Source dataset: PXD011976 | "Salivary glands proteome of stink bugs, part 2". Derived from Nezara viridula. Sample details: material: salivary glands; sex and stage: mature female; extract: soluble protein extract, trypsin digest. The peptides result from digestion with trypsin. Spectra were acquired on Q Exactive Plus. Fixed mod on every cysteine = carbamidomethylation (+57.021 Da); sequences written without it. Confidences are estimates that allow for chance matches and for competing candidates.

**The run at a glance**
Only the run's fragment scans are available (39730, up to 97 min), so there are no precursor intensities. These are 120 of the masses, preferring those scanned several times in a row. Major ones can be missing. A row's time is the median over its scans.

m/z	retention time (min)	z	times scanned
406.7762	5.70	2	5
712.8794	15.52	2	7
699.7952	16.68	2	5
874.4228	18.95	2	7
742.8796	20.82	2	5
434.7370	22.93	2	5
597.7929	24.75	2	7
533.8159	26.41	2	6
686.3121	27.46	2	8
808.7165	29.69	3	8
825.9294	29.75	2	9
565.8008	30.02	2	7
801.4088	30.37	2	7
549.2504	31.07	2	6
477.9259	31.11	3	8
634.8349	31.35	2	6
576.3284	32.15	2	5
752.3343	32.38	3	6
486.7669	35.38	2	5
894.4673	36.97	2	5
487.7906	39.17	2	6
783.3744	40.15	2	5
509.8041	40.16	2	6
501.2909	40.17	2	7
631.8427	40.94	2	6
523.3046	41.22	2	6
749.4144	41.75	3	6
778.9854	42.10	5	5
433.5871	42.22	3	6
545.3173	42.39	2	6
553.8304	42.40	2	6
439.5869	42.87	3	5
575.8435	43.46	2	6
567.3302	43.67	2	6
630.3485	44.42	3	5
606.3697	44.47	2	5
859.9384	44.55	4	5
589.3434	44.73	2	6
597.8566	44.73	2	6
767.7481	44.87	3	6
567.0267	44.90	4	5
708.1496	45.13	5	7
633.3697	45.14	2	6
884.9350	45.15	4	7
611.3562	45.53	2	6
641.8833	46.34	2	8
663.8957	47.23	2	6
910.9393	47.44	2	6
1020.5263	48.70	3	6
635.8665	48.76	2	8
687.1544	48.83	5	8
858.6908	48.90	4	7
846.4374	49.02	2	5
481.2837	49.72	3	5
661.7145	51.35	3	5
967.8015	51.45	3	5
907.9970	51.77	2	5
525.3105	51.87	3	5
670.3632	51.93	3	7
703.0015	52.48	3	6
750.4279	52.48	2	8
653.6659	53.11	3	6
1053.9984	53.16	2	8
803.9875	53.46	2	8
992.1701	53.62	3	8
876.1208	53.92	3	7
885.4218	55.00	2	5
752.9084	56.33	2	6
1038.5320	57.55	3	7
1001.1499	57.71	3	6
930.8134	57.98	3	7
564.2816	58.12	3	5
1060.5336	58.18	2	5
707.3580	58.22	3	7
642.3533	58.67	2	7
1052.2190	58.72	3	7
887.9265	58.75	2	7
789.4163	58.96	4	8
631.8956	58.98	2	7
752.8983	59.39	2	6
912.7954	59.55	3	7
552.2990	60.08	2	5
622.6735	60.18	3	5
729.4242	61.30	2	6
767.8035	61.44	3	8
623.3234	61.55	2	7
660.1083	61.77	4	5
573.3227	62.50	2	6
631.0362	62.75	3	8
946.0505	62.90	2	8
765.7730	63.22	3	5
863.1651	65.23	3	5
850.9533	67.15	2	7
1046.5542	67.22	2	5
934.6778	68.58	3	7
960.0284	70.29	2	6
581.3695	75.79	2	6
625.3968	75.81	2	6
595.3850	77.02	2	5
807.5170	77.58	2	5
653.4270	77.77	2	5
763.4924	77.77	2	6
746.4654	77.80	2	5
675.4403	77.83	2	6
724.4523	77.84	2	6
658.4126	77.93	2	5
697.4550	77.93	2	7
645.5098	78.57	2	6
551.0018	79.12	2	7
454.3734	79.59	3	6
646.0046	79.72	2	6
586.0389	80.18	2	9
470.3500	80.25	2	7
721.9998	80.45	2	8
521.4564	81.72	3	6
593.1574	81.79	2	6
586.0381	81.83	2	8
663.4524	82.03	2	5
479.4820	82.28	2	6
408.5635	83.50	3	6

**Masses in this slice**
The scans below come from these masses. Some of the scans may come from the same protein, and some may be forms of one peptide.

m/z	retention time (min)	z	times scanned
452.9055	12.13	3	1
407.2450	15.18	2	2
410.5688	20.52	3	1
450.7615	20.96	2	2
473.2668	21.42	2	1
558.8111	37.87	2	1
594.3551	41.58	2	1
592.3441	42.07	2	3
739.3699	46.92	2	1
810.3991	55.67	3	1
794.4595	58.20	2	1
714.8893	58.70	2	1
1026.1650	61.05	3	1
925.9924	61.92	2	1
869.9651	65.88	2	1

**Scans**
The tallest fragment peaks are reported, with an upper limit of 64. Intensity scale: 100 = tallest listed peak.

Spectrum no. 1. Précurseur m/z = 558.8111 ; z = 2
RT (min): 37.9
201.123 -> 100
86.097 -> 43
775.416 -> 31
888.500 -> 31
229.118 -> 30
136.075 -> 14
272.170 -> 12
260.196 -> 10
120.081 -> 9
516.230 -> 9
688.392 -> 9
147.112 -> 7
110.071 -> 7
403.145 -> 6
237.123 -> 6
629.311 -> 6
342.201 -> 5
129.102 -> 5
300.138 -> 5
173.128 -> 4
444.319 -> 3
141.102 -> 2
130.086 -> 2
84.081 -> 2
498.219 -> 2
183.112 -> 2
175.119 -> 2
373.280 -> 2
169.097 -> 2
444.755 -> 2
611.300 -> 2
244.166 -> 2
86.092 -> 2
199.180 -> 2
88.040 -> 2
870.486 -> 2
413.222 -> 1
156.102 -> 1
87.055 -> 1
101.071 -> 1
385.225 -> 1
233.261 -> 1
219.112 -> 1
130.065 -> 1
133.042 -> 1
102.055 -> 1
Best match: DILSEDAILK (99%)
Ions assigned: 147.112 is y1, 260.196 is y2, 373.280 is y3, 444.319 is y4, 688.392 is y6, 775.416 is y7, 888.500 is y8, 444.755 is y8²⁺, 229.118 is b2, 342.201 is b3, 129.102 is y1-H2O, 130.086 is y1-NH3, 870.486 is y8-H2O, 88.040 is a1, 201.123 is a2, 403.145 is int SEDA, 84.081 is imm K-NH3, 86.097 is imm L/I, 102.055 is imm E

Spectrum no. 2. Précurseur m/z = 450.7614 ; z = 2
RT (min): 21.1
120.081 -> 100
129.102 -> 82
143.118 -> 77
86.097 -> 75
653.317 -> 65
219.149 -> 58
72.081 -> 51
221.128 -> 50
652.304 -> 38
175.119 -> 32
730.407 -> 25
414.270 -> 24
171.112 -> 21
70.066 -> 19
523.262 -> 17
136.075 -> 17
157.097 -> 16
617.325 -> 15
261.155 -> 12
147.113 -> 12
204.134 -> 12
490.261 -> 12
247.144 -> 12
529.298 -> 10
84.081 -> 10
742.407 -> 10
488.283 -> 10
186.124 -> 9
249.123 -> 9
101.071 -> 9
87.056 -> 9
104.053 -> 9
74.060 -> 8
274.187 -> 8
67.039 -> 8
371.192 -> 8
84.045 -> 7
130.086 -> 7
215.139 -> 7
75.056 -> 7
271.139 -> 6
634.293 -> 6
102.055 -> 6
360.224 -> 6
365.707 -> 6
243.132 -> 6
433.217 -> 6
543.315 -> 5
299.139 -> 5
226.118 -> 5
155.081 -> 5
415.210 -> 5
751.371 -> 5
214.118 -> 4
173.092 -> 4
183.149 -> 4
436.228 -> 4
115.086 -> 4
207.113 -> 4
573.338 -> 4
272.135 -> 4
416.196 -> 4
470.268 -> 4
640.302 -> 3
Best match: GILEQVNK (99%)
Ions assigned: 147.113 is y1, 261.155 is y2, 360.224 is y3, 488.283 is y4, 617.325 is y5, 730.407 is y6, 365.707 is y6²⁺, 171.112 is b2, 129.102 is y1-H2O, 130.086 is y1-NH3, 470.268 is y4-H2O, 143.118 is a2, 371.192 is int LEQ, 72.081 is imm V, 84.045 is imm E-H2O, 84.081 is imm K-NH3, 86.097 is imm L/I, 87.056 is imm N, 101.071 is imm Q, 102.055 is imm E
Likely interfering peptide: GVNVDPIGK, charge 2, m/z 449.75; its peaks: 157.097 is b2, 204.134 is y2, 271.139 is b3, 414.270 is y4, 529.298 is y5, 742.407 is y7

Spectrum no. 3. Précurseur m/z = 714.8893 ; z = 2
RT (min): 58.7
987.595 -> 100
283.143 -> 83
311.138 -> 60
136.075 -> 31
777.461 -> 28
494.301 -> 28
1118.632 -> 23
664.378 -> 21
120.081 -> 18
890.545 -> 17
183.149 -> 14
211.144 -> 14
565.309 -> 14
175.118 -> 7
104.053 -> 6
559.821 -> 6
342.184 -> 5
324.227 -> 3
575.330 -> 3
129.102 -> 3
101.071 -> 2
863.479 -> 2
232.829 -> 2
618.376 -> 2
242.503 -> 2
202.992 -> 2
Best match: YFMPLLVNYIR (99%)
Ions assigned: 175.118 is y1, 565.309 is y4, 664.378 is y5, 777.461 is y6, 890.545 is y7, 987.595 is y8, 494.301 is y8²⁺, 1118.632 is y9, 559.821 is y9²⁺, 311.138 is b2, 283.143 is a2, 183.149 is int PL-CO, 211.144 is int PL, 324.227 is int PLL, 342.184 is int MPL, 104.053 is imm M, 120.081 is imm F, 136.075 is imm Y

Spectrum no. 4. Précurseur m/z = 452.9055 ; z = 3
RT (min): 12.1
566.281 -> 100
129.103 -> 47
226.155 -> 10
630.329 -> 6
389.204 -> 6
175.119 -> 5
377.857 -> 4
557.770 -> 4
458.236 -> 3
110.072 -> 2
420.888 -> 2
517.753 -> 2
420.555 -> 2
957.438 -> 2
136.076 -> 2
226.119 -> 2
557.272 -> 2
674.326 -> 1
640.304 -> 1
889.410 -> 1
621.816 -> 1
Best match: PKPQEYRPGER (90%)
Ions assigned: 175.119 is y1, 458.236 is y4, 389.204 is y6²⁺, 517.753 is y8²⁺, 566.281 is y9²⁺, 377.857 is y9³⁺, 630.329 is y10²⁺, 420.555 is y10³⁺, 226.155 is b2, 889.410 is y7-NH3, 557.272 is y9-H2O²⁺, 557.770 is y9-NH3²⁺, 621.816 is y10-NH3²⁺, 226.119 is int PQ, 674.326 is int PQEYR, 136.076 is imm Y, 420.888 is y10³⁺ iso1

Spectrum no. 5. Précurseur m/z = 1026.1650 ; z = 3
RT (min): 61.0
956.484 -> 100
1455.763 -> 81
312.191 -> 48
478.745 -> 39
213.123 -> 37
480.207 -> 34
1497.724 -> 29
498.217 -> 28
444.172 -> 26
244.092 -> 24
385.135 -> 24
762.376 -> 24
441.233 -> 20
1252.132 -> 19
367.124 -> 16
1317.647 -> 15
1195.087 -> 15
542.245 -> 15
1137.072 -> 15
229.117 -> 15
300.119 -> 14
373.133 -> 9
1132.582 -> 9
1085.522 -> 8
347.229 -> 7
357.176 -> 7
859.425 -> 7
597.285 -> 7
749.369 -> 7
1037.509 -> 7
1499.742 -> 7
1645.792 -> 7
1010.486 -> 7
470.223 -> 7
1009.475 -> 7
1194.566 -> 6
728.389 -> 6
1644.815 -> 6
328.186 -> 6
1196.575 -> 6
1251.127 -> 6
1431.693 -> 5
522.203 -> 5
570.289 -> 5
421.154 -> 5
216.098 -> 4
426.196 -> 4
Best match: NEEAMLDSLNAIEDVAEVHSDFEAVSLK with an M+1 precursor (90%)
Ions assigned: 347.229 is y3, 1132.582 is y10, 1431.693 is y13, 1645.792 is y15, 1137.072 is y21²⁺, 1194.566 is y22²⁺, 1251.127 is y23²⁺, 244.092 is b2, 373.133 is b3, 444.172 is b4, 216.098 is a2

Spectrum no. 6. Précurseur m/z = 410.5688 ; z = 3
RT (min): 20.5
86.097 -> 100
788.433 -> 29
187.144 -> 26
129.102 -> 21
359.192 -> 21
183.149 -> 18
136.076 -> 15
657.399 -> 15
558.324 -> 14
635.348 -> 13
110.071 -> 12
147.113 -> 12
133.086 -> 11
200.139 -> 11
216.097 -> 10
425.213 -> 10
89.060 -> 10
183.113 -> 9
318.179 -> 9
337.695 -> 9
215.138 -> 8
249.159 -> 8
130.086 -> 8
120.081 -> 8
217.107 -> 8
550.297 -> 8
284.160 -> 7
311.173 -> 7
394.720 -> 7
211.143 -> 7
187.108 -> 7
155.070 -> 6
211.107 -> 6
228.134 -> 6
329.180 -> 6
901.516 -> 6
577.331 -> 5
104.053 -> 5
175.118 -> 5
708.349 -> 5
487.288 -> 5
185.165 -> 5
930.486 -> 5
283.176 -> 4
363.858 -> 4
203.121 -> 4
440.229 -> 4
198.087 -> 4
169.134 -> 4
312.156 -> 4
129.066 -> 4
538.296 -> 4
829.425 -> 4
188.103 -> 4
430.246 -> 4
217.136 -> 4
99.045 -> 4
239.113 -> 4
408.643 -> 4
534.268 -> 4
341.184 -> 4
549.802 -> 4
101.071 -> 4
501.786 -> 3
Best match: LNTIMVAKPDK (99%)
Ions assigned: 147.113 is y1, 359.192 is y3, 487.288 is y4, 558.324 is y5, 657.399 is y6, 788.433 is y7, 394.720 is y7²⁺, 901.516 is y8, 501.786 is y9²⁺, 228.134 is b2, 329.180 is b3, 129.102 is y1-H2O, 130.086 is y1-NH3, 341.184 is y3-H2O, 549.802 is y10-H2O²⁺, 550.297 is y10-NH3²⁺, 211.107 is b2-NH3, 311.173 is b3-H2O, 312.156 is b3-NH3, 200.139 is a2, 187.144 is int TI-CO, 188.103 is int NT-CO, 198.087 is int NT-H2O, 215.138 is int TI, 216.097 is int NT, 430.246 is int MVAK, 86.097 is imm L/I, 104.053 is imm M

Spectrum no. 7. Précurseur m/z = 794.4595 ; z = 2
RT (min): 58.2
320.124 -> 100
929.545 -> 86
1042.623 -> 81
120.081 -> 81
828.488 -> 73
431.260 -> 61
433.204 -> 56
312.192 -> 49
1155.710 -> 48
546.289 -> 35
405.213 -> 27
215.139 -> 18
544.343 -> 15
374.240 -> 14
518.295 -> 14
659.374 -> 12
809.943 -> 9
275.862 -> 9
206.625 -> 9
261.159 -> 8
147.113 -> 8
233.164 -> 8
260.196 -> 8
Best match: GDFILLTGNLIGNLK (99%)
Ions assigned: 147.113 is y1, 260.196 is y2, 374.240 is y3, 431.260 is y4, 544.343 is y5, 828.488 is y8, 929.545 is y9, 1042.623 is y10, 1155.710 is y11, 320.124 is b3, 433.204 is b4, 546.289 is b5, 659.374 is b6, 405.213 is a4, 518.295 is a5, 215.139 is int LT, 233.164 is int FI-CO, 261.159 is int FI, 120.081 is imm F

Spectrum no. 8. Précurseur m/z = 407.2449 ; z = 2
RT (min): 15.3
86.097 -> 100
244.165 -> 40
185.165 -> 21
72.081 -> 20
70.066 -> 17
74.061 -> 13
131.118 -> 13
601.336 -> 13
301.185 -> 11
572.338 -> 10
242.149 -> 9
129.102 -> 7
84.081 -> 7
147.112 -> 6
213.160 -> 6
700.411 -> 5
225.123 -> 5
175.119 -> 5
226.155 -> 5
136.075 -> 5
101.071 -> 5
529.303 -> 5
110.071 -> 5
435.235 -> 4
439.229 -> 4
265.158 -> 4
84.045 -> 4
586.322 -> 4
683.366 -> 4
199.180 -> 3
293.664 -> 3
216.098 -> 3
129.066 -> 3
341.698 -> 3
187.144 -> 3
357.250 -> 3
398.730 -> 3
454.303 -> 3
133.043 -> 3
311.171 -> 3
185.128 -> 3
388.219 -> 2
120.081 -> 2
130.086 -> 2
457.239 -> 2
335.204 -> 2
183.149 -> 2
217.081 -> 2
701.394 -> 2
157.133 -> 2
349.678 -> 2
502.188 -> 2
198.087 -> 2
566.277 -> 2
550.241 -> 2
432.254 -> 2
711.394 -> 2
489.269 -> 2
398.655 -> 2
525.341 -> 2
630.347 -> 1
Best match: LQNTIPK (99%)
Ions assigned: 147.112 is y1, 244.165 is y2, 357.250 is y3, 572.338 is y5, 242.149 is b2, 457.239 is b4, 129.102 is y1-H2O, 130.086 is y1-NH3, 226.155 is y2-H2O, 683.366 is y6-NH3, 341.698 is y6-H2O²⁺, 225.123 is b2-NH3, 439.229 is b4-H2O, 398.730 is precursor-NH3²⁺, 198.087 is int NT-H2O, 216.098 is int NT, 70.066 is imm P, 74.061 is imm T, 84.045 is imm Q-NH3, 84.081 is imm K-NH3, 86.097 is imm L/I, 101.071 is imm Q

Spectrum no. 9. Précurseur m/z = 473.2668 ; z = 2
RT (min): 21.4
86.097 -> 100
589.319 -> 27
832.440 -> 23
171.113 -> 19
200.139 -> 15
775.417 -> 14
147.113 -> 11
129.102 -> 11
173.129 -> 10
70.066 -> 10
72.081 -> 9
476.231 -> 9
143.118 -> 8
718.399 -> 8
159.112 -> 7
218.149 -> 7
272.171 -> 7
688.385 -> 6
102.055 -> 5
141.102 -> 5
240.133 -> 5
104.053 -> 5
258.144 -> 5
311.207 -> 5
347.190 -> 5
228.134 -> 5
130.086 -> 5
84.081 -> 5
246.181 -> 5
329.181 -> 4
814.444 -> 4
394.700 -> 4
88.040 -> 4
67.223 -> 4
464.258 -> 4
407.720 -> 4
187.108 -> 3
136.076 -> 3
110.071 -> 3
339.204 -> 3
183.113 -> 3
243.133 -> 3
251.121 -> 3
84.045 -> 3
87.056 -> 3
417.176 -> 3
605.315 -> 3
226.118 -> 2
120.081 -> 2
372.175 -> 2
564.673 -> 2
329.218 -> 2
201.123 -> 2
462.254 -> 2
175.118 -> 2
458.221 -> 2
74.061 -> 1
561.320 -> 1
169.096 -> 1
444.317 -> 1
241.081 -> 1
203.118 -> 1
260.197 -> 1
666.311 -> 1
Best match: KDIEEALK (65%); NIIETEVK (5%)
Different peptides fit this precursor.
Ions assigned, assuming the first: 147.113 is y1, 260.197 is y2, 589.319 is y5, 129.102 is y1-H2O, 130.086 is y1-NH3, 226.118 is b2-H2O, 339.204 is b3-H2O, 329.218 is a3, 464.258 is precursor-H2O²⁺, 372.175 is int IEE, 84.045 is imm E-H2O, 84.081 is imm K-NH3, 86.097 is imm L/I, 88.040 is imm D, 102.055 is imm E

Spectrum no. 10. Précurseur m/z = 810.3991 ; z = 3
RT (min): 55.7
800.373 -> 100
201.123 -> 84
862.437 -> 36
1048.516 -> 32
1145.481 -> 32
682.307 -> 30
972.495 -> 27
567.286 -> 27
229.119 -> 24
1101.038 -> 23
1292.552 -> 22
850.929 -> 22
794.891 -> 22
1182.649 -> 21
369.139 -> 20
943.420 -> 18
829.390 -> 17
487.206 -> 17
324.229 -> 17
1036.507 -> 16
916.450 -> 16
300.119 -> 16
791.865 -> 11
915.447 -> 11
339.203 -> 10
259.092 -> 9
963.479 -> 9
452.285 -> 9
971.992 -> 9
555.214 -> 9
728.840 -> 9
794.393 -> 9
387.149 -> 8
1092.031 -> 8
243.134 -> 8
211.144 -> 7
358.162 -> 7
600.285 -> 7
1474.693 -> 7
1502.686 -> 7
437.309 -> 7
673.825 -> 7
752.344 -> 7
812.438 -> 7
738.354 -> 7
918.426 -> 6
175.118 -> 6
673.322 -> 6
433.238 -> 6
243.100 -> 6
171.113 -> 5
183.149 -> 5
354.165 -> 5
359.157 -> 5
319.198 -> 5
Best match: VAICSLSVPPLFSDNFDYQTR (99%)
Ions assigned: 175.118 is y1, 567.286 is y4, 682.307 is y5, 829.390 is y6, 943.420 is y7, 1145.481 is y9, 1292.552 is y10, 1502.686 is y12, 800.373 is y13²⁺, 171.113 is b2, 791.865 is y13-NH3²⁺, 812.438 is b8-H2O

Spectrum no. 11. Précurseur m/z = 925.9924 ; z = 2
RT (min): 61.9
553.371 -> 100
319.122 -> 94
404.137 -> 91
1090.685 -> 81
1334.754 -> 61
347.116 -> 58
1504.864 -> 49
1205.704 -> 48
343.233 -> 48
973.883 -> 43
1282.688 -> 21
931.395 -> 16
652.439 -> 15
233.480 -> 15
Best match: CWGLEDPLDIVPLPVK (99%)
Ions assigned: 343.233 is y3, 553.371 is y5, 652.439 is y6, 1090.685 is y10, 1205.704 is y11, 1334.754 is y12, 1504.864 is y14, 347.116 is b2, 404.137 is b3, 319.122 is a2

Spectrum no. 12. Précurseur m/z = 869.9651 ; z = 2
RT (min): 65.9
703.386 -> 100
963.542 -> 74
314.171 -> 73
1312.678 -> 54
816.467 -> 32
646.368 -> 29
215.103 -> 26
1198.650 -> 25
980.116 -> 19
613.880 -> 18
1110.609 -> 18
Best match: VDVIDSFFLGGPLGFR (99%)
Ions assigned: 646.368 is y6, 703.386 is y7, 816.467 is y8, 963.542 is y9, 1110.609 is y10, 1312.678 is y12, 215.103 is b2, 314.171 is b3

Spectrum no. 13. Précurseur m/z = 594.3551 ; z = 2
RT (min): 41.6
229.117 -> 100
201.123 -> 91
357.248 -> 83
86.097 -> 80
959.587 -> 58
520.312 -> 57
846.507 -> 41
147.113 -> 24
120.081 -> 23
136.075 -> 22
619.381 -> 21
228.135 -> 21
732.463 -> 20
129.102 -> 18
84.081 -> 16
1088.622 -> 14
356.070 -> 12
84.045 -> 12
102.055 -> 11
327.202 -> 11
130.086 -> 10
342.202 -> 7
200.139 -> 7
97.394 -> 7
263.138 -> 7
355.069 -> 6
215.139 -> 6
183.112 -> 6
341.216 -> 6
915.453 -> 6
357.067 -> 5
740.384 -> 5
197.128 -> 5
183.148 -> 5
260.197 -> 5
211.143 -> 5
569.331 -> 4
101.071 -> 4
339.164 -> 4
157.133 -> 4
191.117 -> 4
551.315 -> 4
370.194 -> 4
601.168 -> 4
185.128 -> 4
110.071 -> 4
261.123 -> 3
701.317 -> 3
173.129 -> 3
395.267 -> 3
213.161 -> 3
Best match: VELNLVYPIK (99%)
Ions assigned: 147.113 is y1, 260.197 is y2, 357.248 is y3, 520.312 is y4, 619.381 is y5, 732.463 is y6, 846.507 is y7, 959.587 is y8, 229.117 is b2, 342.202 is b3, 569.331 is b5, 129.102 is y1-H2O, 130.086 is y1-NH3, 551.315 is b5-H2O, 201.123 is a2, 183.148 is int PI-CO, 200.139 is int LN-CO, 211.143 is int PI, 213.161 is int LV, 228.135 is int LN, 261.123 is int YP, 263.138 is int VY, 327.202 is int NLV, 341.216 is int LNL, 84.045 is imm E-H2O, 84.081 is imm K-NH3, 86.097 is imm L/I, 102.055 is imm E, 136.075 is imm Y

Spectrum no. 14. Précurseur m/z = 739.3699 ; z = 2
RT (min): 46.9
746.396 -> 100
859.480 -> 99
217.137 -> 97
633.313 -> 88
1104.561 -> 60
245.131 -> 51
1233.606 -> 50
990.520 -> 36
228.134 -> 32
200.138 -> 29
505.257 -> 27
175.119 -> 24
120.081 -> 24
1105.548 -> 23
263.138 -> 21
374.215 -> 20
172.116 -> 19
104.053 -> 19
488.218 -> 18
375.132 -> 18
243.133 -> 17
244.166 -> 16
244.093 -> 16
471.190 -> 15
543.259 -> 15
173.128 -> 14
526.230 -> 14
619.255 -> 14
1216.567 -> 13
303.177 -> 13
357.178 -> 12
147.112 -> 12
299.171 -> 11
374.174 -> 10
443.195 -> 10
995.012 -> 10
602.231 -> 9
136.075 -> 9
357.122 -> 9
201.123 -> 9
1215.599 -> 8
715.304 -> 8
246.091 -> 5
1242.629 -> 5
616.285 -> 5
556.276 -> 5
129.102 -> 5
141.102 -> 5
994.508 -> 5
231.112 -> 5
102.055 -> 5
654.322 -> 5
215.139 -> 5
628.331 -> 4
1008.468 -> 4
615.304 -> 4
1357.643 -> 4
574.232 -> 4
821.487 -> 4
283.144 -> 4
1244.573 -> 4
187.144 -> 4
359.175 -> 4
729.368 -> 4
Best match: MLENMLIQMAQR (99%)
Ions assigned: 175.119 is y1, 303.177 is y2, 374.215 is y3, 505.257 is y4, 633.313 is y5, 746.396 is y6, 859.480 is y7, 990.520 is y8, 1104.561 is y9, 1233.606 is y10, 245.131 is b2, 374.174 is b3, 488.218 is b4, 619.255 is b5, 616.285 is y5-NH3, 729.368 is y6-NH3, 1215.599 is y10-H2O, 471.190 is b4-NH3, 602.231 is b5-NH3, 217.137 is a2, 215.139 is int LE-CO, 243.133 is int LE, 244.093 is int EN, 246.091 is int NM, 357.122 is int ENM-H2O, 357.178 is int LEN, 359.175 is int NML, 375.132 is int ENM, 102.055 is imm E, 104.053 is imm M

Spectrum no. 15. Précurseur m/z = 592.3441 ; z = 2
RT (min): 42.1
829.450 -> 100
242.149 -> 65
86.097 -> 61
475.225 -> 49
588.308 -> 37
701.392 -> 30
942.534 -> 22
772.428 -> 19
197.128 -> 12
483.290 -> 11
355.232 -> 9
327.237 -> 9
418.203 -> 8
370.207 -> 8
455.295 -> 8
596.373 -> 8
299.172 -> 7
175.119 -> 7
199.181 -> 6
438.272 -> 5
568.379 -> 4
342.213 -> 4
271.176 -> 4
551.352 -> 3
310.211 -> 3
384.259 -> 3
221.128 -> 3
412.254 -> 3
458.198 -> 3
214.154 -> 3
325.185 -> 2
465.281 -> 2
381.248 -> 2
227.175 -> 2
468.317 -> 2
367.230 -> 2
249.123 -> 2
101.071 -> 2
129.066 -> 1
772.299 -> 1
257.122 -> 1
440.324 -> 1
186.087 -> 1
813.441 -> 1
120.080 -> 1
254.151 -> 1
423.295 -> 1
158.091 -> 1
Best match: no confident match

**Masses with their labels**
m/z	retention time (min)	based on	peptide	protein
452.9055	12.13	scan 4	PKPQEYRPGER	-
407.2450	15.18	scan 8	LQNTIPK	Bacterial surface antigen (D15) domain-containing protein (A0A9P0HCU7)
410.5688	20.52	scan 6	LNTIMVAKPDK	Programmed cell death protein 5 (A0A9P0HB41)
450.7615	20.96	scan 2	GILEQVNK	Programmed cell death protein 5 (A0A9P0HB41)
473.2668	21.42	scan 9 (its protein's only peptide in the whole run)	KDIEEALK (uncertain)	RHD domain-containing protein (A0A9P0MUR8), if the peptide is right (rests on one peptide)
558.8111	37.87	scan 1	DILSEDAILK	Translation initiation factor eIF2B subunit epsilon (A0A9P0H307)
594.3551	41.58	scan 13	VELNLVYPIK	Bacterial surface antigen (D15) domain-containing protein (A0A9P0HCU7)
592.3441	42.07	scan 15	not assigned	-
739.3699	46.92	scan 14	MLENMLIQMAQR	Programmed cell death protein 5 (A0A9P0HB41)
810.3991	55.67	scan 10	VAICSLSVPPLFSDNFDYQTR	Translation initiation factor eIF2B subunit epsilon (A0A9P0H307)
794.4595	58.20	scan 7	GDFILLTGNLIGNLK	Translation initiation factor eIF2B subunit epsilon (A0A9P0H307)
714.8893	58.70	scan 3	YFMPLLVNYIR	Translation initiation factor eIF2B subunit epsilon (A0A9P0H307)
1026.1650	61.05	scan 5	NEEAMLDSLNAIEDVAEVHSDFEAVSLK with an M+1 precursor	Translation initiation factor eIF2B subunit epsilon (A0A9P0H307)
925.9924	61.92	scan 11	CWGLEDPLDIVPLPVK	CNH domain-containing protein (A0A9P0H1X8)
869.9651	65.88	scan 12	VDVIDSFFLGGPLGFR	Bacterial surface antigen (D15) domain-containing protein (A0A9P0HCU7)

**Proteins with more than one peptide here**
- Scans 1, 3, 5, 7 and 10: 5 peptides of Translation initiation factor eIF2B subunit epsilon (NEZAVI_LOCUS2004, A0A9P0H307). These scans cover residues 116-130, 216-236, 555-593 and 602-611 of its 648 residues.
- Scans 2, 6 and 14: 3 peptides of Programmed cell death protein 5 (NEZAVI_LOCUS8212, A0A9P0HB41). These scans cover residues 66-76, 79-90 and 104-111 of its 137 residues.
- Scans 8, 12 and 13: 3 peptides of Bacterial surface antigen (D15) domain-containing protein (NEZAVI_LOCUS9044, A0A9P0HCU7). These scans cover residues 308-314, 336-351 and 444-453 of its 473 residues.